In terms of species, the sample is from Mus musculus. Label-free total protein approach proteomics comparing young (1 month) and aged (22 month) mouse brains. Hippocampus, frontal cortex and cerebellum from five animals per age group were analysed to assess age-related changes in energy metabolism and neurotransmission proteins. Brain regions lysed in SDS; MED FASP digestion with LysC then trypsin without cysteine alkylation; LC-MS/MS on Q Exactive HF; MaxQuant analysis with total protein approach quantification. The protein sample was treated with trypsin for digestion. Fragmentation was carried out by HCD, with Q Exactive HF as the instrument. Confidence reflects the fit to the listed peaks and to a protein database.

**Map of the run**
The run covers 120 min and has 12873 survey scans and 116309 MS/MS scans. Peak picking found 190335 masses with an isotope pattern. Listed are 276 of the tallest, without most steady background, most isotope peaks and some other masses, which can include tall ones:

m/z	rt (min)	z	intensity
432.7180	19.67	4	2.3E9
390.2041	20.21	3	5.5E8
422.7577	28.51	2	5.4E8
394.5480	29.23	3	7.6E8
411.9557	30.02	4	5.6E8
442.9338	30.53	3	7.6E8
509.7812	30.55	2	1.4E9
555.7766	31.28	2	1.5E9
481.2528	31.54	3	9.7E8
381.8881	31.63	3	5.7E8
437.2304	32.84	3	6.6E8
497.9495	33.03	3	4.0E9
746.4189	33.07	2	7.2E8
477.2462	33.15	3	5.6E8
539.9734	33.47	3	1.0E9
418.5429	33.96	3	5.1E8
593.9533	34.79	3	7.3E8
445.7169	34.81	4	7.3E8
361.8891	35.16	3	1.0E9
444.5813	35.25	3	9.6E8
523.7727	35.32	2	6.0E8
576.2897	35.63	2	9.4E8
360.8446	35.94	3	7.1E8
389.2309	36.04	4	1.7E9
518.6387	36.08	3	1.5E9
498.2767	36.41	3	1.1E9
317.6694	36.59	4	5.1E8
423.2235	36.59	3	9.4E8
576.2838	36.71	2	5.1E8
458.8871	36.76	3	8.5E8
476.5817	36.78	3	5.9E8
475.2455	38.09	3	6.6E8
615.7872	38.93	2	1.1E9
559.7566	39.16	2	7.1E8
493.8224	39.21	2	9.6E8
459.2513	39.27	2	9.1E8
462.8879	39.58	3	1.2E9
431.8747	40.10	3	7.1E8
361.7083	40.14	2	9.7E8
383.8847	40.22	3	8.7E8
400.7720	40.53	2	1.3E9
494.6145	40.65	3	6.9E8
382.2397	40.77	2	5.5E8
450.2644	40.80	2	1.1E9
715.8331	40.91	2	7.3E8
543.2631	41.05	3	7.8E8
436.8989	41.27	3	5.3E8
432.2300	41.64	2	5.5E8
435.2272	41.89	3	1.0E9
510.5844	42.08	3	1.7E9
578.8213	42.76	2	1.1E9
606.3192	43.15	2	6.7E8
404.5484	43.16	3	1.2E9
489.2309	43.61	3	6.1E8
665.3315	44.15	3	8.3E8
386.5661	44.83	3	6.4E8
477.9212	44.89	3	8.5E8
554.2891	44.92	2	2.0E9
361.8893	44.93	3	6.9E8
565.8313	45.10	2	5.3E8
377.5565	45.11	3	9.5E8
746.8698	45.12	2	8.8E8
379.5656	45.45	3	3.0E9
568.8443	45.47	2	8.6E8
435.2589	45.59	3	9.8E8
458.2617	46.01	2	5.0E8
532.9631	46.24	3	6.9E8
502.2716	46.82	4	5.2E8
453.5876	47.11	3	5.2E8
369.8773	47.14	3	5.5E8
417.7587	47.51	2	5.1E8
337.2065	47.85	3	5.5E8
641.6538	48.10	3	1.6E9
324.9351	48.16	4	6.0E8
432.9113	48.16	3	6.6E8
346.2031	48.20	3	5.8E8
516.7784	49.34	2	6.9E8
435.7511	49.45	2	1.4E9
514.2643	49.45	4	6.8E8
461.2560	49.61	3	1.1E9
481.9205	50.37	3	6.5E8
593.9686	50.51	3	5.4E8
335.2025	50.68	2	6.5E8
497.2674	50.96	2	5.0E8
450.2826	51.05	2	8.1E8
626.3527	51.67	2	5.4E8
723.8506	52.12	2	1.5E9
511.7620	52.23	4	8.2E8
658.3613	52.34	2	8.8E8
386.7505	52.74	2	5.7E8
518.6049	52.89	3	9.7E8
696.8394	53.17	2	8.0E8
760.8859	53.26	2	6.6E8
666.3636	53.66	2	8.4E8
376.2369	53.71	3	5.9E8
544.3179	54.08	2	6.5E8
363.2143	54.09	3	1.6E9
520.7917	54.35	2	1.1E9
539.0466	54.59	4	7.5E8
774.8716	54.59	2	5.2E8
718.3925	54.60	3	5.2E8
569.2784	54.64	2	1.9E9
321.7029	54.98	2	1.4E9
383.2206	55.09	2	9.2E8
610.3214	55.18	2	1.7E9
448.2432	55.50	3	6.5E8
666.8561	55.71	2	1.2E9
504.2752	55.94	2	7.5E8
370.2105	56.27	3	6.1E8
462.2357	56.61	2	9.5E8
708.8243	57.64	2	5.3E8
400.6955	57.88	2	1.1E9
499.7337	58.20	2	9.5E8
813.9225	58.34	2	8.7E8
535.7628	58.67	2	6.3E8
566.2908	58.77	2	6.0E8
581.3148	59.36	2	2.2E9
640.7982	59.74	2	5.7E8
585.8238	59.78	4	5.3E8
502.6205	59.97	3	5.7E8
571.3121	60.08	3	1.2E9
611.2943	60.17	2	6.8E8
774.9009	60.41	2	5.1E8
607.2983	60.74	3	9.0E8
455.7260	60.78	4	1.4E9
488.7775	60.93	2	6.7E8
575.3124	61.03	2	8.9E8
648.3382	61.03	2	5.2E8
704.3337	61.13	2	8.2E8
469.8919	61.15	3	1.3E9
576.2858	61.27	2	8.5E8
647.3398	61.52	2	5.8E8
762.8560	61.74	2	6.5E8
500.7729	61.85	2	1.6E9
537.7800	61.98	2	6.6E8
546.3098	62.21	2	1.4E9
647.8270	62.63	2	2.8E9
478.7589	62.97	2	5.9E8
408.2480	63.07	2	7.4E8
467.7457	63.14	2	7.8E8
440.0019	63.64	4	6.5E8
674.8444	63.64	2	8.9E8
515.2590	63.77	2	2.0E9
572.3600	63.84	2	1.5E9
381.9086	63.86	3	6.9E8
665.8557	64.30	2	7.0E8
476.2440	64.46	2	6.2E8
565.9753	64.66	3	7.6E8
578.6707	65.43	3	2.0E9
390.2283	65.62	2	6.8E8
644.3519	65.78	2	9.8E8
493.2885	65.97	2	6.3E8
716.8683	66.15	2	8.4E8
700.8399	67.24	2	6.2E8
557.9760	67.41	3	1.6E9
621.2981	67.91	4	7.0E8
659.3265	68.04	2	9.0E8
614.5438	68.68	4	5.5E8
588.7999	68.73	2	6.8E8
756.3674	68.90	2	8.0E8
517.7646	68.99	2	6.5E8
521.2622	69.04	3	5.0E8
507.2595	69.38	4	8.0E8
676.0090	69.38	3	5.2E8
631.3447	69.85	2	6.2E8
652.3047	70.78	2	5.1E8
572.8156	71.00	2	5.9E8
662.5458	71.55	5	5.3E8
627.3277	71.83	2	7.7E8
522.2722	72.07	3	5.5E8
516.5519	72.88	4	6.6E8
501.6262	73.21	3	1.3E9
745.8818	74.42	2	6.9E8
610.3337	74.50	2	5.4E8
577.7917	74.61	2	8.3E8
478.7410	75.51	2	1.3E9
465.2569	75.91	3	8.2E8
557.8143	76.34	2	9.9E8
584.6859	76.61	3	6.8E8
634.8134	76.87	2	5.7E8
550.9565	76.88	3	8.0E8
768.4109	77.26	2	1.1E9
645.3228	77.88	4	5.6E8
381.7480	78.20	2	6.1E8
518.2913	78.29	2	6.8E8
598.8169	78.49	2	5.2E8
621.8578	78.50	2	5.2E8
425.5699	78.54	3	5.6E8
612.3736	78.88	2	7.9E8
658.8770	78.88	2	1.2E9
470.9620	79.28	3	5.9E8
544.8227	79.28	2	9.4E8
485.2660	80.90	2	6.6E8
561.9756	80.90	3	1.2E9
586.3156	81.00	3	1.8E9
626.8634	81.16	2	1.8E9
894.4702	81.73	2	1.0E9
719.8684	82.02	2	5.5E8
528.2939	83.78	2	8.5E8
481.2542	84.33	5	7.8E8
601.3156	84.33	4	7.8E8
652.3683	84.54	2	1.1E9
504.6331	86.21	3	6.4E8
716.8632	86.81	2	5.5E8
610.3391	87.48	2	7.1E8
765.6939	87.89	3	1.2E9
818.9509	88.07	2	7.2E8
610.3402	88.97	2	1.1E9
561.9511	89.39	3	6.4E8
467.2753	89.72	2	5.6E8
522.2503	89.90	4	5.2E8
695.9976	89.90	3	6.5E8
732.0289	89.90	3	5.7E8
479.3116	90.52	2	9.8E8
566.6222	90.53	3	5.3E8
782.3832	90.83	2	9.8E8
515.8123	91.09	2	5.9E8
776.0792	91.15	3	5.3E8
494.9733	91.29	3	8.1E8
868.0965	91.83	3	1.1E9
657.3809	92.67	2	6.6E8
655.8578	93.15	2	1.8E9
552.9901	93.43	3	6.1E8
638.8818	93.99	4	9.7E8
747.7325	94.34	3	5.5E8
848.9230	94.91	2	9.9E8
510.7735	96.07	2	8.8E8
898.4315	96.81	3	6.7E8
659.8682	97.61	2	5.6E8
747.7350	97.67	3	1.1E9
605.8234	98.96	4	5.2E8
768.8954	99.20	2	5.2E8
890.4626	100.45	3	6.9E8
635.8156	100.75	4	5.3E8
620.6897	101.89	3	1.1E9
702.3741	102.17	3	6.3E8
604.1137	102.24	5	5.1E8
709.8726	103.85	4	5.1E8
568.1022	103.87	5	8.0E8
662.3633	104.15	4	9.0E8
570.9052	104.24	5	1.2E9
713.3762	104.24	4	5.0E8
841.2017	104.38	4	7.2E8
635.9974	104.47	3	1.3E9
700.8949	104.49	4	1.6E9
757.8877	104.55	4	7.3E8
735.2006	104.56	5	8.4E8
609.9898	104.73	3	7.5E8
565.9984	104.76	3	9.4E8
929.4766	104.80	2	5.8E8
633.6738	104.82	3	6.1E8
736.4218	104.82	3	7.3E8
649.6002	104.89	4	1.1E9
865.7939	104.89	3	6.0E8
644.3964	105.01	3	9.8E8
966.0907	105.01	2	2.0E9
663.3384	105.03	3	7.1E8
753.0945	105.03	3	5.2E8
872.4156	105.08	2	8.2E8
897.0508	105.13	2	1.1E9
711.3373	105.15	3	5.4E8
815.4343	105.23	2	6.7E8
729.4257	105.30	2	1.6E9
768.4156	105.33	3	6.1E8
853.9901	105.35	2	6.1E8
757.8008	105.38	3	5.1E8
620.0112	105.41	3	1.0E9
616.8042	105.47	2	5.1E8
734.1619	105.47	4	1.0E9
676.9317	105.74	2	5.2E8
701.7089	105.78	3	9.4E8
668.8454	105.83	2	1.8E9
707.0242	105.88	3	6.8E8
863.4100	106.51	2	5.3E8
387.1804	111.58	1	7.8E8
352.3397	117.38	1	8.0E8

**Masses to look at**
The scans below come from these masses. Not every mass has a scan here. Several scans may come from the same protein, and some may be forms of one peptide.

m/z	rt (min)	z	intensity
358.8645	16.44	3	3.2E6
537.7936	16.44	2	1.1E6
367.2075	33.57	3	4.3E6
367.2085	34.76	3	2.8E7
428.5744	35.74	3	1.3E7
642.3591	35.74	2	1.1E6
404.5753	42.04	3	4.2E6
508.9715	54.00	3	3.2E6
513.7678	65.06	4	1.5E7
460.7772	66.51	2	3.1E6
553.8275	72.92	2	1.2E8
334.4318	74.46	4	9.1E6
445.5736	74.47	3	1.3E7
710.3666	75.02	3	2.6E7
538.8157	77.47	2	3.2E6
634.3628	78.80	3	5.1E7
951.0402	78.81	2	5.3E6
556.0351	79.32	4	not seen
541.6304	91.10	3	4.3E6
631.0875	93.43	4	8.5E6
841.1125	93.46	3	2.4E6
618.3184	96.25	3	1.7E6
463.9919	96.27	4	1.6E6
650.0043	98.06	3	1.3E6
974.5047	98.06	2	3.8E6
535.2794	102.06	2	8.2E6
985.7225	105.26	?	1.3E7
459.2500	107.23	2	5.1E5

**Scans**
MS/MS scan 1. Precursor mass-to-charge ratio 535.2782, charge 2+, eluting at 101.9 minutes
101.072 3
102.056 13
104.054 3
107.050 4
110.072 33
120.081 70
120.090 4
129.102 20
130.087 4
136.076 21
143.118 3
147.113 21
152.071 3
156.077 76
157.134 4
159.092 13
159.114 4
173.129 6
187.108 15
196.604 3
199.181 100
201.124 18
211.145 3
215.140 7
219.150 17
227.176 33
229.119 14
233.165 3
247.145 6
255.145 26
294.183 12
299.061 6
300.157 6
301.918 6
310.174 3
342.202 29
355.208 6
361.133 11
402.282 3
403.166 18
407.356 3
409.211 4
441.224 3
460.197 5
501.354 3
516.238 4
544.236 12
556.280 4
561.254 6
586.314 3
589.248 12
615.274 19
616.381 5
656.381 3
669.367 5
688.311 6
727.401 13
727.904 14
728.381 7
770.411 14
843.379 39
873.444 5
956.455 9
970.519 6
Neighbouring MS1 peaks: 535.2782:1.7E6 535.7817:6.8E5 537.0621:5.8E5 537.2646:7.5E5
Ion assignments: immonium H (110.072), y1 (156.077), immonium W (159.092), a2 (199.181), int LD-CO (201.124), b2 (227.176), int LD (229.119), y2 (255.145), int DIA (300.157), b3 (342.202), int ACW (361.133), int DIAC (403.166), y3 (441.224), y4 (544.236), y5 (615.274), y7 (843.379), y8 (956.455)
Putative peptide: ILDIACWVH, high, 99%
Source protein: Cathepsin D (Ctsd, P18242)

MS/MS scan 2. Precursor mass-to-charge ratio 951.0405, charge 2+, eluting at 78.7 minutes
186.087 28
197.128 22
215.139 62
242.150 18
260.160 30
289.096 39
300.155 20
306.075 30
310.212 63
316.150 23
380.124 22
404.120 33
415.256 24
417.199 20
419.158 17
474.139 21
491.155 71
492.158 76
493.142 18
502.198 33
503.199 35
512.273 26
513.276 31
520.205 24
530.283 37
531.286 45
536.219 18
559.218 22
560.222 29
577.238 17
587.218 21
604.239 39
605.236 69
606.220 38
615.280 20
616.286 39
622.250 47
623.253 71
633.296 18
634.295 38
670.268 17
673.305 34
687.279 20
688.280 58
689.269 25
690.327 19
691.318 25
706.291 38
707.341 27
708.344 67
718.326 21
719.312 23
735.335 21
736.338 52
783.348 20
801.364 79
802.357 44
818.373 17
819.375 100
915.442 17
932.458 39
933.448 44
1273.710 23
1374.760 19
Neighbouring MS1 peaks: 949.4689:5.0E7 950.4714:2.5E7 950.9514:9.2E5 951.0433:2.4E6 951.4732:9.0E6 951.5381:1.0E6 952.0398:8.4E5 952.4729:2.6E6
Ion assignments: y11 (1273.710), y12 (1374.760)
Putative peptide: LATQLTGPVMPIRNVYK, low, 60%; alternatively another sequence or form, low, 40%
Source protein: Large ribosomal subunit protein eL13 (Rpl13, P47963), if the peptide is right

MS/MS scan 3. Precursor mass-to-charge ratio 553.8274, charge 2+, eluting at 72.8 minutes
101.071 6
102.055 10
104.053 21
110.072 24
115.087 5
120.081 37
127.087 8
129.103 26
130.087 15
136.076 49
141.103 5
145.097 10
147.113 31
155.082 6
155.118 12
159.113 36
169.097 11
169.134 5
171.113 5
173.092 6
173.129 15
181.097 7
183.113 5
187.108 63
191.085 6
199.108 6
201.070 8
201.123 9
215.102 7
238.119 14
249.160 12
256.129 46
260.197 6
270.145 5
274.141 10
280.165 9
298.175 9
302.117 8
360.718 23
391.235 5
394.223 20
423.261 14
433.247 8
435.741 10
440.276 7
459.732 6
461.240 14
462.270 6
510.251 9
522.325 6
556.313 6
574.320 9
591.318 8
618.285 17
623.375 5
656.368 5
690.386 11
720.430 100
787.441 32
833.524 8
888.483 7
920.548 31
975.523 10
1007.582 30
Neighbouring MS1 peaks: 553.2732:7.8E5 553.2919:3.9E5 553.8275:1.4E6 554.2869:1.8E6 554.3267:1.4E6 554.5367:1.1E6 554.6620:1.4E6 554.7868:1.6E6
Ion assignments: y1-H2O (129.103), y1-NH3 (130.087), immonium Y (136.076), y1 (147.113), a2 (159.113), b2-H2O (169.097), int PT-CO (171.113), int SL-CO (173.129), int PT-H2O (181.097), int SL-H2O (183.113), b2 (187.108), int PT (199.108), int SL (201.123), b3-H2O (256.129), y2 (260.197), b3 (274.141), int SLP-H2O (280.165), int SLP (298.175), y6++ (360.718), y3 (423.261), int PTVY (461.240), y4 (522.325), y5 (623.375), y6 (720.430), y7 (833.524), y8 (920.548), y9 (1007.582)
Putative peptide: VSSLPTVYLK, high, 99%
Source protein: Cathepsin D (Ctsd, P18242)
Likely also present: MSTPVEVLCK, 2+, precursor 553.78. Ions: y5 (591.318), y6 (690.386), y7 (787.441), y8 (888.483), y9 (975.523)

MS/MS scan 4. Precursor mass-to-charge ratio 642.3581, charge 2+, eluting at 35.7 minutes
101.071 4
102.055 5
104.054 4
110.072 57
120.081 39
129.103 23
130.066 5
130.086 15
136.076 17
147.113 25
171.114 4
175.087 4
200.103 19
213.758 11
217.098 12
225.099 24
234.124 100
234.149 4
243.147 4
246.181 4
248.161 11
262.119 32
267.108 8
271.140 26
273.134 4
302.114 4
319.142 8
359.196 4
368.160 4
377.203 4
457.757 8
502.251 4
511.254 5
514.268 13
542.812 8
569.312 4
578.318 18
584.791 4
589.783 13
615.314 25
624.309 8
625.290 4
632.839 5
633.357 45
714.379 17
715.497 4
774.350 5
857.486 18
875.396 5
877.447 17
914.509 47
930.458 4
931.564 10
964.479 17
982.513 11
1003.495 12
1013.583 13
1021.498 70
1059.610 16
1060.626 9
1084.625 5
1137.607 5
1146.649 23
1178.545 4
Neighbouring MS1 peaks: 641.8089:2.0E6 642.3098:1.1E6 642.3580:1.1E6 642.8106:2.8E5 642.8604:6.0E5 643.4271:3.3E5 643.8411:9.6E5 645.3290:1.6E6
Ion assignments: immonium Q (101.071), immonium H (110.072), y1-H2O (129.103), y1-NH3 (130.086), y1 (147.113), b2 (225.099), b10++ (569.312), parent-H2O++ (633.357), y6 (715.497), y8 (931.564), y9 (1059.610), b10 (1137.607), y10 (1146.649)
Putative peptide: HSQTDLVSRLK, high, 99%
Source protein: Tumor protein p53-inducible protein 11 (Trp53i11, Q4QQM4)
Likely also present: NFGSYVTHETK, 2+, precursor 641.81. Ions: y2 (248.161), b2 (262.119), b3 (319.142), y3 (377.203), y4 (514.268), y5 (615.314), y6 (714.379), y7 (877.447), y8 (964.479), y9 (1021.498)

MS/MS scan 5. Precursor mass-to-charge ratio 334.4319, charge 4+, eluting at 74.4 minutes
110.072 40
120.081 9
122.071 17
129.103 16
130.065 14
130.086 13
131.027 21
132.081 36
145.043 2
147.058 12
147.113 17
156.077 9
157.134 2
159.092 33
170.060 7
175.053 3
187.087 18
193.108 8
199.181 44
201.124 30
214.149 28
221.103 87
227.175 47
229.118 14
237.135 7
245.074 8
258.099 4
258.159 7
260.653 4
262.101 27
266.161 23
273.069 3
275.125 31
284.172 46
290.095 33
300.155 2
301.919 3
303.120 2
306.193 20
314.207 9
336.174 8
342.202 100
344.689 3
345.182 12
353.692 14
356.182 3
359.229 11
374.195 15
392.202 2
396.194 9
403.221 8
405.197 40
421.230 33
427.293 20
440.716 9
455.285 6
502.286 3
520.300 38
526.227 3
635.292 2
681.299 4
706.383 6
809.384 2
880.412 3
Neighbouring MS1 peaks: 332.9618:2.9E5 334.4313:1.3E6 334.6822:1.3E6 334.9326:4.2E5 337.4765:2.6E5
Against scan 1, this peptide measures about 265.16 Da heavier. Shared peaks include scan 1's b2 and b3. Shifted by that mass: that scan's y1 to 421.230 (y3 here), y2 to 520.300 (y4 here), y3 to 706.383 (y5 here), y4 to 809.384 (y6 here).
Ion assignments: immonium H (110.072), y1-H2O (129.103), y1-NH3 (130.086), int AC-CO (147.058), y1 (147.113), immonium W (159.092), int AC (175.053), a2 (199.181), int LD-CO (201.124), b2 (227.175), int LD (229.118), int VH (237.135), y4++ (260.653), int CW-CO (262.101), y2-H2O (266.161), int HH (275.125), y2 (284.172), int CW (290.095), int DIA (300.155), a3 (314.207), b3 (342.202), y5-NH3++ (345.182), y5++ (353.692), int VHH (374.195), y3-H2O (403.221), y6++ (405.197), y3 (421.230), a4 (427.293), y7++ (440.716), b4 (455.285), y4-H2O (502.286), y4 (520.300), int CWVH (526.227), y5 (706.383), y6 (809.384)
Putative peptide: ILDIACWVHHK, high, 99%
Source protein: Cathepsin D (Ctsd, P18242)

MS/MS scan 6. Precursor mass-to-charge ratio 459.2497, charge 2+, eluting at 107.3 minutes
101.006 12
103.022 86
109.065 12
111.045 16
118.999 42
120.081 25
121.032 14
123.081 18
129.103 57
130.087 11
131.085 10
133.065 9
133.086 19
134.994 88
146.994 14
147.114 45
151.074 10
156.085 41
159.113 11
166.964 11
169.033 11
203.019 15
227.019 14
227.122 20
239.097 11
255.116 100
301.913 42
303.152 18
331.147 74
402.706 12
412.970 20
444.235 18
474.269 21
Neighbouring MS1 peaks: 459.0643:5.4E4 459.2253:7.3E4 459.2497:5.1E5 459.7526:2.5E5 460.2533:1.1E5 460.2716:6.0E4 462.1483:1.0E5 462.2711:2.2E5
Ion assignments: no ion series assigned
Putative peptide: unidentified

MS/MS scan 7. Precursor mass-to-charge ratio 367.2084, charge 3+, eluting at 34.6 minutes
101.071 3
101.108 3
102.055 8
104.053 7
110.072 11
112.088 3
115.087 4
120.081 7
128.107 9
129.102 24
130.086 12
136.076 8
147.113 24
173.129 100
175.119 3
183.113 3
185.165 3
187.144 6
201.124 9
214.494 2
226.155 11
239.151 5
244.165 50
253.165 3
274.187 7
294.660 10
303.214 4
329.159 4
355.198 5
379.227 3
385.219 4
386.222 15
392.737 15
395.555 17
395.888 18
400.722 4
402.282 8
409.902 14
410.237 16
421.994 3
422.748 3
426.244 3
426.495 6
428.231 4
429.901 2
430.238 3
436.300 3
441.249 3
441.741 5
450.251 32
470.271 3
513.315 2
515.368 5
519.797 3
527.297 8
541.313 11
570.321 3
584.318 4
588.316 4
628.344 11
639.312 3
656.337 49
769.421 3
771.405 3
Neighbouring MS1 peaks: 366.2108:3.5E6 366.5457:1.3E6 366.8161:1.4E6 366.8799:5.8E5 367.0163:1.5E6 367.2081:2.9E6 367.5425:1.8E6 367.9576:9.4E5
Ion assignments: immonium K (101.108), y1-H2O (129.102), y1-NH3 (130.086), y1 (147.113), a2 (173.129), b2-H2O (183.113), b2 (201.124), y2-H2O (226.155), y2 (244.165), int GLSP (355.198), y9-H2O++ (441.249), y9-NH3++ (441.741), y9++ (450.251), a7 (628.344), b7-NH3 (639.312), b7 (656.337), b8 (769.421)
Putative peptide: SLANNVGLSPK, very low, 35%; alternatively another sequence or form, medium, 65%
Source protein: Fibrous sheath-interacting protein 2 (Fsip2, A2ARZ3), if the peptide is right

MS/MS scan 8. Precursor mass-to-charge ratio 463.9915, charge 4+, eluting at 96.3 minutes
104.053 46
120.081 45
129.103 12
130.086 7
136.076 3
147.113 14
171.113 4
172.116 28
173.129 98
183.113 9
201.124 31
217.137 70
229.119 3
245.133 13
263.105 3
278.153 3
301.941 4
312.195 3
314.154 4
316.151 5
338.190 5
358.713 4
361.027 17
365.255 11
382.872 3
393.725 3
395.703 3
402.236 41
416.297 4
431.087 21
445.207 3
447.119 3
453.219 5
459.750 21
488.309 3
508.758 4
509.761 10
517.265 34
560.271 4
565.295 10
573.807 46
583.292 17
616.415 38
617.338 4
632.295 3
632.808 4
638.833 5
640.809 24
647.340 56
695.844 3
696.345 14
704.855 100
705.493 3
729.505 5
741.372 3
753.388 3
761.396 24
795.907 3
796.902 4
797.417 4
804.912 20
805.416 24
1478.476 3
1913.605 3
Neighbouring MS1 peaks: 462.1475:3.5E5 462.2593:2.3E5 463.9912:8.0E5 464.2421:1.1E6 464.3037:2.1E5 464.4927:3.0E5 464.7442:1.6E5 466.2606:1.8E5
Ion assignments: immonium M (104.053), immonium F (120.081), y1-H2O (129.103), y1-NH3 (130.086), y1 (147.113), int LS-CO (173.129), int LS-H2O (183.113), int LS (201.124), a2 (217.137), int LD (229.119), b2 (245.133), int DF (263.105), b3-H2O (314.154), int SLD (316.151), y9+++ (382.872), y6-NH3++ (393.725), y6++ (402.236), y7++ (459.750), y8-NH3++ (508.758), y8++ (517.265), b5 (560.271), y9-NH3++ (565.295), y9++ (573.807), y10-NH3++ (638.833), y10++ (647.340), y11-H2O++ (695.844), y11-NH3++ (696.345), y11++ (704.855), y12++ (761.396), y13-H2O++ (795.907), b13++ (796.902), y13++ (804.912), y13++ 13C (805.416)
Putative peptide: MLSLDFLDDVRRMNK, high, 99%
Source protein: Signal peptidase complex catalytic subunit SEC11A (Sec11a, Q9R0P6)

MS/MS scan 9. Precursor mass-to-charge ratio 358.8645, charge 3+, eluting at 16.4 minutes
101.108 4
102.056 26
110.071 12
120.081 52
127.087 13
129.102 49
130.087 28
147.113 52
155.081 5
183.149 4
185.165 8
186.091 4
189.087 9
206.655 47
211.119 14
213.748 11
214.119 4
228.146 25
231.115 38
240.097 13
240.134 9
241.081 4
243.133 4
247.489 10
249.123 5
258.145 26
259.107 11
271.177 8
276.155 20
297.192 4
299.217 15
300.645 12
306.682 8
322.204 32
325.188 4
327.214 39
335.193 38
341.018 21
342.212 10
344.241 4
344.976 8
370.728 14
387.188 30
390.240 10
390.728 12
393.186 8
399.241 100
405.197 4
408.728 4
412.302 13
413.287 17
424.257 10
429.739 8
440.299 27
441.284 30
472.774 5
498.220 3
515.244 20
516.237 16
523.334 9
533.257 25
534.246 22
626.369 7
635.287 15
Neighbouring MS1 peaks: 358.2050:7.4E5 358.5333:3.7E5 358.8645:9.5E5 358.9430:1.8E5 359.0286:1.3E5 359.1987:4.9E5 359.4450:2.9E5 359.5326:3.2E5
Ion assignments: immonium K (101.108), immonium E (102.056), y1-H2O (129.102), y1-NH3 (130.087), y1 (147.113), b2-NH3 (211.119), b2 (228.146), y2-H2O (258.145), b5++ (271.177), y2 (276.155), a3 (299.217), b3 (327.214), y3-H2O (387.188), y3 (405.197), a4 (412.302), b4 (440.299), b5-H2O (523.334), y4 (534.246), y5 (635.287)
Putative peptide: ARVITEEEK, high, 99%
Source protein: Large ribosomal subunit protein eL13 (Rpl13, P47963)

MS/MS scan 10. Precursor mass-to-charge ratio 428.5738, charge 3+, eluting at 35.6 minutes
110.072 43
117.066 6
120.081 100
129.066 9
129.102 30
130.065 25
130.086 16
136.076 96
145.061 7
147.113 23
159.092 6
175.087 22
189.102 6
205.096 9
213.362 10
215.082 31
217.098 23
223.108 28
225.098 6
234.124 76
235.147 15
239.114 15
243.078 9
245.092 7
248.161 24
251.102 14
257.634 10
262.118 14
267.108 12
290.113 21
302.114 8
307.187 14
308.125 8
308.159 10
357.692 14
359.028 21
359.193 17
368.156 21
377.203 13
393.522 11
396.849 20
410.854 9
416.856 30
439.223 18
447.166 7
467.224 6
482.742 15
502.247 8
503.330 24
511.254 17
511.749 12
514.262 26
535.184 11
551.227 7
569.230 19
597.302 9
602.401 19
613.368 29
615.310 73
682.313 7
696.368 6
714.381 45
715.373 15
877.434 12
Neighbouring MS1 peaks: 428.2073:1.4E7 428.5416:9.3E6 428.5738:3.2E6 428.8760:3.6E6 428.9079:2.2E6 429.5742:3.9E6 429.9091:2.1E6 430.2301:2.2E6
Ion assignments: immonium H (110.072), y1-H2O (129.102), y1-NH3 (130.086), y1 (147.113), b2 (225.098), y4 (503.330), b5-H2O (551.227), b5 (569.230), y5 (602.401), b6 (682.313)
Putative peptide: HSQTDLVSRLK, fairly high, 90%
Source protein: Tumor protein p53-inducible protein 11 (Trp53i11, Q4QQM4)
Likely also present: NFGSYVTHETK, 3+, precursor 428.21. Ions: y2 (248.161), b2 (262.118), y3 (377.203), y4 (514.262), y5 (615.310), y6 (714.381)

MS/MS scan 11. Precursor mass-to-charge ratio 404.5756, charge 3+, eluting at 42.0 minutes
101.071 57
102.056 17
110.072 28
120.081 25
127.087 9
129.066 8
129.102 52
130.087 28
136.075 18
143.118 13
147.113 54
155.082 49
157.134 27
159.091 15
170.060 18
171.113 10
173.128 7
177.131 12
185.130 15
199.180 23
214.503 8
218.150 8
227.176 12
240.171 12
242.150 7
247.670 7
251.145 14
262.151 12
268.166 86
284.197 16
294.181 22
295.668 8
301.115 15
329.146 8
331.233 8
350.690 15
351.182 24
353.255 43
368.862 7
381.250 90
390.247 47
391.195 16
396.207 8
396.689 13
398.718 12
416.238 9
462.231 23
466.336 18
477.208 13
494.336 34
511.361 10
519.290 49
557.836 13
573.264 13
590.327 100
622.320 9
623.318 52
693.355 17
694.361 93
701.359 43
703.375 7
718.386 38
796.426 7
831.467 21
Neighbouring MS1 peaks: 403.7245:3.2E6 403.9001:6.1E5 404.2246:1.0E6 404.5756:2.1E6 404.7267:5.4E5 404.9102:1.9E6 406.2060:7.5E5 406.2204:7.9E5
Ion assignments: immonium Q (101.071), int VPA (268.166), y5++ (295.668), y6-H2O++ (350.690), y6-NH3++ (351.182), a4 (353.255), b4 (381.250), y7++ (416.238), a5 (466.336), b5 (494.336), y5 (590.327), y6-NH3 (701.359), y6 (718.386), y7 (831.467)
Putative peptide: LVPALQNSITR, low, 60%; alternatively another sequence or form, low, 40%
Source protein: Aldehyde dehydrogenase family 3 member B2 (Aldh3b2, E9Q3E1), if the peptide is right

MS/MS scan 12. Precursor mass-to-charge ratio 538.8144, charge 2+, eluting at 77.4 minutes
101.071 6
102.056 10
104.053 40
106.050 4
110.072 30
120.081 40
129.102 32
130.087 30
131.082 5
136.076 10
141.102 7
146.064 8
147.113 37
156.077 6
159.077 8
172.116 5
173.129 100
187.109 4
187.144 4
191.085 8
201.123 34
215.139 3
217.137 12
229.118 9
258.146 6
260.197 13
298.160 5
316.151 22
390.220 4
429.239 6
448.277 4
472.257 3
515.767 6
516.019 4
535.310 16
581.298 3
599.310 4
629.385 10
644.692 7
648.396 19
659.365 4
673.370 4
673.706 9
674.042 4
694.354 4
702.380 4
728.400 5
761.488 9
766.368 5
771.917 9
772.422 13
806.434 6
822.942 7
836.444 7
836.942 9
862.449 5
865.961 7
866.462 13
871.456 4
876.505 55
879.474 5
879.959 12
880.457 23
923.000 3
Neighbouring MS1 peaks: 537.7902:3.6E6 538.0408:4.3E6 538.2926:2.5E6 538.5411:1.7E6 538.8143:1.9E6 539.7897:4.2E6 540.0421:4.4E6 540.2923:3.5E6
Ion assignments: y1-H2O (129.102), y1-NH3 (130.087), y1 (147.113), a2 (173.129), int TI-CO (187.144), b2 (201.123), int TI (215.139), int ID (229.118), y2 (260.197), b3 (316.151), b4 (429.239), y4 (448.277), y5 (535.310), y6 (648.396), y8 (876.505)
Putative peptide: SIDILSSTIK, high, 99%
Source protein: CXXC motif containing zinc binding protein (Czib, Q8BHG2)

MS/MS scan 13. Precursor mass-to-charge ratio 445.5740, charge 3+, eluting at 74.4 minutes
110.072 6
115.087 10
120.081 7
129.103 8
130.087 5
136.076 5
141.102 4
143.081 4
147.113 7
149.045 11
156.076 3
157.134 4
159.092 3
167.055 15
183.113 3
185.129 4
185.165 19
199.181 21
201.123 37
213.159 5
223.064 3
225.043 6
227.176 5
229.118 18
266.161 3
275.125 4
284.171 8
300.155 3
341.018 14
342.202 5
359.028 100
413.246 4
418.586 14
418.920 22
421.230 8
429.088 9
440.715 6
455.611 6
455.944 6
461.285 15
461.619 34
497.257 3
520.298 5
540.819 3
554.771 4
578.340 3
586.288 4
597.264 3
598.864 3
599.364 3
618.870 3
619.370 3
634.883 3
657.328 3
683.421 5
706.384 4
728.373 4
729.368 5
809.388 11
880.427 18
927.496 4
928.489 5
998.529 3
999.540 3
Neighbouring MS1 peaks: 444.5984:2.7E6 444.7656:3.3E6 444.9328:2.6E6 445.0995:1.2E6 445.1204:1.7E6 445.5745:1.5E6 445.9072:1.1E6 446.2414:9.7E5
The same neutral mass as scan 5, in a different charge state and at about the same time. The peaks in common include that scan's b3, y1, y2, y3, y4, y5, y6 and y7++.
Ion assignments: immonium H (110.072), y1-H2O (129.103), y1-NH3 (130.087), y1 (147.113), immonium W (159.092), a2 (199.181), b2 (227.176), y2-H2O (266.161), y2 (284.171), int DIA (300.155), b3 (342.202), y3 (421.230), y7++ (440.715), y8++ (497.257), y4 (520.298), y9++ (554.771), y5 (706.384), y6 (809.388), y7 (880.427)
Putative peptide: ILDIACWVHHK, high, 99%
Source protein: Cathepsin D (Ctsd, P18242)

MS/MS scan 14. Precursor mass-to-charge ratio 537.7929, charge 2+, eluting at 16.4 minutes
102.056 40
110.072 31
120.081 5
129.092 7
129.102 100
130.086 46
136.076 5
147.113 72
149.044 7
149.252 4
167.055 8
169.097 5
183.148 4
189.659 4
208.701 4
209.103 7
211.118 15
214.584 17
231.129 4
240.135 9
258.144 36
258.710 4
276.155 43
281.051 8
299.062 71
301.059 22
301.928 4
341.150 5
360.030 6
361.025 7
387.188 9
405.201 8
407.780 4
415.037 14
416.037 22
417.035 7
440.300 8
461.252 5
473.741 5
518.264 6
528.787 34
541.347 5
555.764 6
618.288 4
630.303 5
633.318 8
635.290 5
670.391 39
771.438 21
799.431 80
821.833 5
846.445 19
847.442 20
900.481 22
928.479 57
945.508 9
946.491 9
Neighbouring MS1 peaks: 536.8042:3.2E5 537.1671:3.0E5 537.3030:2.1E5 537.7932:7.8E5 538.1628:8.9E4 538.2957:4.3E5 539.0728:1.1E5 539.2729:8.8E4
Same neutral mass as scan 9, in a different charge state and at about the same time. Shared peaks include that scan's b4, y1, y2, y3 and y5.
Ion assignments: immonium E (102.056), y1-H2O (129.102), y1-NH3 (130.086), y1 (147.113), b2-NH3 (211.118), y2-H2O (258.144), y2 (276.155), y3-H2O (387.188), y3 (405.201), b4 (440.300), parent-H2O++ (528.787), b5 (541.347), y5 (635.290), b6 (670.391), a7 (771.438), b7 (799.431), y7 (847.442), a8 (900.481), b8 (928.479)
Putative peptide: ARVITEEEK, high, 99%
Source protein: Large ribosomal subunit protein eL13 (Rpl13, P47963)

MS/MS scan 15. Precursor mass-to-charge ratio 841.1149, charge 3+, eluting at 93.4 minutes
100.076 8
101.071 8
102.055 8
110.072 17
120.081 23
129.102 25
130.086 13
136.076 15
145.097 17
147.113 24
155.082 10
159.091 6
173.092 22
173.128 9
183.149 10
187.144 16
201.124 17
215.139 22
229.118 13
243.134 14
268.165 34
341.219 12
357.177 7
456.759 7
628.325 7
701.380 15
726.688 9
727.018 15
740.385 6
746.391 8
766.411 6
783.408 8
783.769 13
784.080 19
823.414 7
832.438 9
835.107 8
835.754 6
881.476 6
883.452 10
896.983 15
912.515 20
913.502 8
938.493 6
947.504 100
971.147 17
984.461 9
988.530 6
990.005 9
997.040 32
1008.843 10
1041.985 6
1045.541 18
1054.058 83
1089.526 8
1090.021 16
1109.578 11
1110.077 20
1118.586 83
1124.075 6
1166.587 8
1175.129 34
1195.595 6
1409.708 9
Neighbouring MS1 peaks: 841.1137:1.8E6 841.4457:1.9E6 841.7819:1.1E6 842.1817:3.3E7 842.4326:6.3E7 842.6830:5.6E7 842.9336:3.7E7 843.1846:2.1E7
Ion assignments: immonium E (102.055), immonium F (120.081), y1-H2O (129.102), y1-NH3 (130.086), immonium Y (136.076), a2 (145.097), y1 (147.113), b2-H2O (155.082), immonium W (159.091), b2 (173.092), int VT-CO (173.128), int TL-CO (187.144), int VT (201.124), int TL (215.139), int LE (243.134), b3-H2O (268.165), int LEN (357.177), y6++ (456.759), b6 (628.325), y12++ (783.408), parent-H2O+++ (835.107), y14++ (896.983), y6 (912.515), b9-H2O (938.493), y15++ (947.504), y16-NH3++ (988.530), y16++ (997.040), y17-NH3++ (1045.541), y17++ (1054.058), y18-H2O++ (1109.578), y18-NH3++ (1110.077), y18++ (1118.586), y19-NH3++ (1166.587), y19++ (1175.129), y9-H2O (1195.595), y11 (1409.708)
Putative peptide: ATLENVTNLRPVGEDFRWYLK, high, 99%
Source protein: CXXC motif containing zinc binding protein (Czib, Q8BHG2)

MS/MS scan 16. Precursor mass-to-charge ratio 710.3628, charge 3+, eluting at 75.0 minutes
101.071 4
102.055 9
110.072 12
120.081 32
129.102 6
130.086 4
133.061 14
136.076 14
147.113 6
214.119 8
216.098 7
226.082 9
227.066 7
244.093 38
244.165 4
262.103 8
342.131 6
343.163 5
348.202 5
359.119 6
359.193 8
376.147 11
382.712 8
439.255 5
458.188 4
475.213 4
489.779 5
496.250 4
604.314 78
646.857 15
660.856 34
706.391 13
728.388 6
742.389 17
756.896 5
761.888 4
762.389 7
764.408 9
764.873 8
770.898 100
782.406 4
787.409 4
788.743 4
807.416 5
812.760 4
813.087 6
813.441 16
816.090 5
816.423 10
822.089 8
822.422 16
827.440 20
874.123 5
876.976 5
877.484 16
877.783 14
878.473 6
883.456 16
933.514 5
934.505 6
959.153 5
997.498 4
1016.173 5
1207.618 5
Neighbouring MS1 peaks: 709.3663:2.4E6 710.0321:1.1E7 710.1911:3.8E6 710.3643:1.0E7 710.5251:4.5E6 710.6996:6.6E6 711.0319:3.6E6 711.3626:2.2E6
Ion assignments: no ion series assigned
Putative peptide: no confident match

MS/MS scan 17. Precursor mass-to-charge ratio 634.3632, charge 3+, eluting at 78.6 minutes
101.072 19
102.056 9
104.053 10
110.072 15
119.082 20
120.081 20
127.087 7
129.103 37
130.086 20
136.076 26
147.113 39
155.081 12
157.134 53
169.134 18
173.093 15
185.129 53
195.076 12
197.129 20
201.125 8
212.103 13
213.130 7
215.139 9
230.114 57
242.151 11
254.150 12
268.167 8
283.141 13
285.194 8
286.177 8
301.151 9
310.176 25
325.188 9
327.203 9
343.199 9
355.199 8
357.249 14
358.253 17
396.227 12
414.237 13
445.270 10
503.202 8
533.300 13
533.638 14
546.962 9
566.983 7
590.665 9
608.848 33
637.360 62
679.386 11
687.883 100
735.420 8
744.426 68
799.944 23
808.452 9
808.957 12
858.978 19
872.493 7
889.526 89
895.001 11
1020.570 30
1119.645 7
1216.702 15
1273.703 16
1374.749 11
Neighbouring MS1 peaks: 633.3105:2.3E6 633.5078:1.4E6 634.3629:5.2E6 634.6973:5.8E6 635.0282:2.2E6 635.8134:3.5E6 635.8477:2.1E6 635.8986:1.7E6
Ion assignments: immonium Q (101.072), immonium M (104.053), int GP-CO (127.087), y1-H2O (129.103), y1-NH3 (130.086), immonium Y (136.076), y1 (147.113), int GP (155.081), a2 (157.134), int PV-CO (169.134), int AT (173.093), b2 (185.129), int PV (197.129), int TQ-H2O (212.103), int LT (215.139), int TQ (230.114), int QL (242.151), int GPV (254.150), b3-H2O (268.167), int ATQ-H2O (283.141), b3 (286.177), int ATQ (301.151), y2 (310.176), int TQL-H2O (325.188), int TQL (343.199), int TGPV (355.199), b4-H2O (396.227), b4 (414.237), y7++ (445.270), y10++ (608.848), y11++ (637.360), y5 (679.386), y12++ (687.883), y13-H2O++ (735.420), y13++ (744.426), y14-NH3++ (799.944), y14++ (808.452), y14++ 13C (808.957), y15++ (858.978), y7-NH3 (872.493), y7 (889.526), y8 (1020.570), y9 (1119.645), y10 (1216.702), y11 (1273.703), y12 (1374.749)
Putative peptide: LATQLTGPVMPIRNVYK, high, 99%
Source protein: Large ribosomal subunit protein eL13 (Rpl13, P47963)

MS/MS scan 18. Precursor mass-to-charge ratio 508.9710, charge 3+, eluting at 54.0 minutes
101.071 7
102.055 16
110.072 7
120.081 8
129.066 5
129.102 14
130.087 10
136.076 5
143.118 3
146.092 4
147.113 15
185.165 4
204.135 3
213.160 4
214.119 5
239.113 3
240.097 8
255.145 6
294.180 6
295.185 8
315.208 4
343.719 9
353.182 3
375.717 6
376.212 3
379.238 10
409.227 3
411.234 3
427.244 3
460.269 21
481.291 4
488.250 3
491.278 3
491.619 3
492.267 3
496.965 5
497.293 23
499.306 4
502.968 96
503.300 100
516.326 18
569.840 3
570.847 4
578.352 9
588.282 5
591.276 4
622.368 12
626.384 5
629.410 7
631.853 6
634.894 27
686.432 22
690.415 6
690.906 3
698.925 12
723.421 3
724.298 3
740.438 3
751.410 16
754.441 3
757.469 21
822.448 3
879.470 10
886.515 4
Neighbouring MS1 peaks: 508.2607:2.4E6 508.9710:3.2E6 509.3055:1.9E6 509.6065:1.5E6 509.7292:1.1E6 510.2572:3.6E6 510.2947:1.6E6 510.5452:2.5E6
Ion assignments: a1 (101.071), immonium E (102.055), int LV-CO (185.165), int LV (213.160), int VN (214.119), b2-H2O (239.113), b2-NH3 (240.097), y5++ (315.208), y6++ (379.238), y4-NH3 (499.306), parent-H2O+++ (502.968), parent-NH3+++ (503.300), y4 (516.326), y11-NH3++ (626.384), y5 (629.410), y11++ (634.894), y12-NH3++ (690.415), y12++ (698.925), y6-NH3 (740.438), b7-NH3 (751.410), y6 (757.469), b8-NH3 (879.470), y7 (886.515)
Putative peptide: QQVGIIEQLVNKR, fairly high, 90%
Source protein: Fibrous sheath-interacting protein 2 (Fsip2, A2ARZ3)

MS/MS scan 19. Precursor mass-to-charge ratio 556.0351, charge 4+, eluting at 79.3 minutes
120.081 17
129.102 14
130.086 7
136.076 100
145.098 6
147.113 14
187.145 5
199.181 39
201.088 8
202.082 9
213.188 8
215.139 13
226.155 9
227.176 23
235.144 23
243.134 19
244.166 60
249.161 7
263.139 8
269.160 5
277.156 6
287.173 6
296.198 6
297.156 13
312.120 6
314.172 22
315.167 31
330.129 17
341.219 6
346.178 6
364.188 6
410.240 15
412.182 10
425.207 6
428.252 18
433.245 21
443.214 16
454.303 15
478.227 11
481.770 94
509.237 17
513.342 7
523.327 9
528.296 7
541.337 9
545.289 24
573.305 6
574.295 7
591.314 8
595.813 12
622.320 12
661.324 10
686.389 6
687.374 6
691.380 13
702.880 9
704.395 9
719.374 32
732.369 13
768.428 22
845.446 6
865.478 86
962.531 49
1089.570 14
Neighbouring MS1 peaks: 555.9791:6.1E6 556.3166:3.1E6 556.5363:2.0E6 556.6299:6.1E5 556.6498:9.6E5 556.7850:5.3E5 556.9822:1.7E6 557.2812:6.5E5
Ion assignments: no ion series assigned
Putative peptide: no confident match
Several fragments fit a peptide of similar m/z: LINSLYPPGQEPIPK, 3+, precursor 555.98. Ions: y1 (147.113), b2 (227.176), y2 (244.166), b3 (341.219), b4 (428.252), y4 (454.303), b5 (541.337), b6 (704.395), y7 (768.428), y8 (865.478), y9 (962.531)

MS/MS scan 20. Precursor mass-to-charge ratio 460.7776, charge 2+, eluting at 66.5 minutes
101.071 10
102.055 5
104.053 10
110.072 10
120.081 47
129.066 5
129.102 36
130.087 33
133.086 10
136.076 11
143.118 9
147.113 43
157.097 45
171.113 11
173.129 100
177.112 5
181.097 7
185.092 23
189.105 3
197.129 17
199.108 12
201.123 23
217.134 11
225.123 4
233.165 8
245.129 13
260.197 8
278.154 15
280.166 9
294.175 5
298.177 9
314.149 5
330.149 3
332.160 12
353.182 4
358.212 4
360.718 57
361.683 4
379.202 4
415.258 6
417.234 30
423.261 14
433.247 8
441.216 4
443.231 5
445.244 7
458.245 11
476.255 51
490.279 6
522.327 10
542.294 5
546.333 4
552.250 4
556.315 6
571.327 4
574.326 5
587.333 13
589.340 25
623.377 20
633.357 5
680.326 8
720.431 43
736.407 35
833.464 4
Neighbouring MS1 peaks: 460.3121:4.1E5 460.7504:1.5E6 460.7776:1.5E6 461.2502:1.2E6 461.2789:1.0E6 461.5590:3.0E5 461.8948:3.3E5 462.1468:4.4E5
Compared with scan 3, the neutral mass is about 186.10 Da lighter. Recurring here: scan 3's y1, y2, y3, y4, y5, y6 and y6++.
Ion assignments: y1-H2O (129.102), y1-NH3 (130.087), immonium Y (136.076), y1 (147.113), a2 (173.129), b2 (201.123), y2 (260.197), b3-H2O (280.166), b3 (298.177), y6++ (360.718), y3 (423.261), y4 (522.327), int PTVYL (574.326), y5 (623.377), y6 (720.431)
Putative peptide: SLPTVYLK, high, 99%
Source protein: Cathepsin D (Ctsd, P18242)

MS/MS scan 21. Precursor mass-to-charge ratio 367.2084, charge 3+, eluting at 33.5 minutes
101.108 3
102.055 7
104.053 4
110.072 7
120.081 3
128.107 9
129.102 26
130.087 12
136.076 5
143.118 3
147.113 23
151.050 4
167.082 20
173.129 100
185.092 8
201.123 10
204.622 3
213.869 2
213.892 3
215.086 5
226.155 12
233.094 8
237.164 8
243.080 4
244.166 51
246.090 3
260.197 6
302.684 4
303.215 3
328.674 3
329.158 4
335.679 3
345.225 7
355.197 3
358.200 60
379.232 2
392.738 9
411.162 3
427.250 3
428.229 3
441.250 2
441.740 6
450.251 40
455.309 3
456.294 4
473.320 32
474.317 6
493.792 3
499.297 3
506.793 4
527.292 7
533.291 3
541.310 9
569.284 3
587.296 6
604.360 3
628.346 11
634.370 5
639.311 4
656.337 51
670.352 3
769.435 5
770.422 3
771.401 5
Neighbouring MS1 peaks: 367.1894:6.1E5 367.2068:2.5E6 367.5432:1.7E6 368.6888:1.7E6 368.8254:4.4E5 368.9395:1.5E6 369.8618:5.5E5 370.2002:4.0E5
Ion assignments: immonium K (101.108), y1-H2O (129.102), y1-NH3 (130.087), y1 (147.113), int SP-H2O (167.082), a2 (173.129), int SP (185.092), b2 (201.123), y2-H2O (226.155), y2 (244.166), int GLSP (355.197), y4-NH3 (427.250), y9-H2O++ (441.250), y9-NH3++ (441.740), y9++ (450.251), y10++ (506.793), a7 (628.346), b7-NH3 (639.311), b7 (656.337)
Putative peptide: SLANNVGLSPK, low, 60%; alternatively another sequence or form, low, 40%
Source protein: Fibrous sheath-interacting protein 2 (Fsip2, A2ARZ3), if the peptide is right

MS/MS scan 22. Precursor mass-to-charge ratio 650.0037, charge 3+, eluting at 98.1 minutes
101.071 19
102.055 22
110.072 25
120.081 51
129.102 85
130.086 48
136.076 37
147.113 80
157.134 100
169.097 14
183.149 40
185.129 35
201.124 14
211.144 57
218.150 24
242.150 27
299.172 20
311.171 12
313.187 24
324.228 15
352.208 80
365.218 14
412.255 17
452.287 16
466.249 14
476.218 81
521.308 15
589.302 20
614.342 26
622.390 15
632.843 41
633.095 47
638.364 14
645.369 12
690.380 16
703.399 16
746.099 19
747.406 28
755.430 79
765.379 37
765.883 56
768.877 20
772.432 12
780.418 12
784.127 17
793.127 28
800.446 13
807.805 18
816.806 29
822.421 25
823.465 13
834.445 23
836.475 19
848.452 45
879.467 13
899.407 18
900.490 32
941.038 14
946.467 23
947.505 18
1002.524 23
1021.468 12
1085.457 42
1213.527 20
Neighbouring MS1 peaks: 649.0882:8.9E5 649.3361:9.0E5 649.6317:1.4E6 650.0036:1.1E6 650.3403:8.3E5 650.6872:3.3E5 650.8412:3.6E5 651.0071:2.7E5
Ion assignments: immonium Q (101.071), immonium E (102.055), y1-H2O (129.102), y1-NH3 (130.086), immonium Y (136.076), y1 (147.113), a2 (157.134), b2 (185.129), b3 (242.150), int IQG (299.172), b4 (313.187), int PLI (324.228), b5 (412.255), int PLIQ (452.287), y4 (476.218), y5 (589.302), b7 (622.390), y13++ (768.877), y7 (899.407), y9-CH4SO (1021.468), y9 (1085.457), y10 (1213.527)
Putative peptide: AIGAVPLIQGEYM[Oxidation]IPCEK, high, 99%
Source protein: Cathepsin D (Ctsd, P18242)

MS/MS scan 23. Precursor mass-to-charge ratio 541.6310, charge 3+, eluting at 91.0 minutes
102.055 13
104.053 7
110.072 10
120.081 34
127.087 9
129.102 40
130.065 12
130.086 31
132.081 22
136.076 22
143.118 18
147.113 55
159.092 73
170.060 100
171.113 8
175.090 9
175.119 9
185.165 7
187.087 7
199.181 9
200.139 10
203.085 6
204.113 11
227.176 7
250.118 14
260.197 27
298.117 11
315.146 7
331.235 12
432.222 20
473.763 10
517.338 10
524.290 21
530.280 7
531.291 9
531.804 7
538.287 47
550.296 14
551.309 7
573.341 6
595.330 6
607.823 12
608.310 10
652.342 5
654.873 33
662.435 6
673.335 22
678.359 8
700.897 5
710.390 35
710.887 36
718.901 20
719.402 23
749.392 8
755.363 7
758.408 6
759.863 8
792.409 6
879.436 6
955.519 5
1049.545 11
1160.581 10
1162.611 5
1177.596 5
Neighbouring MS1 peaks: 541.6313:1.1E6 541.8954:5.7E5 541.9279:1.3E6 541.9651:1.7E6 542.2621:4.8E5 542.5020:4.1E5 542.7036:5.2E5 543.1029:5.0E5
Ion assignments: immonium M (104.053), y1-H2O (129.102), y1-NH3 (130.086), immonium Y (136.076), y1 (147.113), immonium W (159.092), y2 (260.197), b2-NH3 (298.117), b2 (315.146), y3 (331.235), y5 (517.338), y10++ (573.341), y11++ (654.873), b11-H2O++ (673.335), y12-NH3++ (710.390), y12-NH3++ 13C (710.887), y12++ (718.901), y12++ 13C (719.402)
Putative peptide: WQYIRLMDSVALK, high, 99%
Source protein: CXXC motif containing zinc binding protein (Czib, Q8BHG2)

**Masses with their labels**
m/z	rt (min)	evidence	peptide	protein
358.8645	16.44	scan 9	ARVITEEEK	Rpl13
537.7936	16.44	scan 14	ARVITEEEK	Rpl13
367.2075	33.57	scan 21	SLANNVGLSPK (uncertain)	Fsip2, if the peptide is right
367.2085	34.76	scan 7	SLANNVGLSPK (only a guess)	Fsip2, if the peptide is right
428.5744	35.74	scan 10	HSQTDLVSRLK	Trp53i11
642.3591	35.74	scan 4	HSQTDLVSRLK	Trp53i11
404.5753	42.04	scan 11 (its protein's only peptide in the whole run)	LVPALQNSITR (uncertain)	Aldh3b2, if the peptide is right (rests on one peptide)
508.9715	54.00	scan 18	QQVGIIEQLVNKR	Fsip2
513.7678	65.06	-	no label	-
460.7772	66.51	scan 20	SLPTVYLK	Ctsd
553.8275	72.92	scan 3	VSSLPTVYLK	Ctsd
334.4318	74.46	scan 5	ILDIACWVHHK	Ctsd
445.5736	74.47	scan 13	ILDIACWVHHK	Ctsd
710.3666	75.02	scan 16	no label	-
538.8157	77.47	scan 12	SIDILSSTIK	Czib
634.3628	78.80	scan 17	LATQLTGPVMPIRNVYK	Rpl13
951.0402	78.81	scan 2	LATQLTGPVMPIRNVYK (uncertain)	Rpl13, if the peptide is right
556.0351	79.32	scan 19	no label	-
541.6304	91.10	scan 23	WQYIRLMDSVALK	Czib
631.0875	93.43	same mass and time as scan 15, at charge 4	ATLENVTNLRPVGEDFRWYLK	Czib
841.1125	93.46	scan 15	ATLENVTNLRPVGEDFRWYLK	Czib
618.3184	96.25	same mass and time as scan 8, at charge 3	MLSLDFLDDVRRMNK	Sec11a
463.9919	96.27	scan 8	MLSLDFLDDVRRMNK	Sec11a
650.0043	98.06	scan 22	AIGAVPLIQGEYM[Oxidation]IPCEK	Ctsd
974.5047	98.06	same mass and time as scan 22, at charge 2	AIGAVPLIQGEYM[Oxidation]IPCEK	Ctsd
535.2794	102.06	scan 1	ILDIACWVH	Ctsd
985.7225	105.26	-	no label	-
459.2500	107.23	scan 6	no label	-

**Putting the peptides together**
- Scans 1, 3, 5, 13, 20 and 22: 5 peptides of Cathepsin D (Ctsd, P18242). These scans cover residues 112-122 and 312-339 of its 410 residues.
- Scans 9, 14 and 17: 2 peptides of Large ribosomal subunit protein eL13 (Rpl13, P47963). These scans cover residues 146-162 and 166-174 of its 211 residues. Scan 2 may belong here too.
- Scans 12, 15 and 23: 3 peptides of CXXC motif containing zinc binding protein (Czib, Q8BHG2). These scans cover residues 10-30, 43-55 and 75-84 of its 160 residues.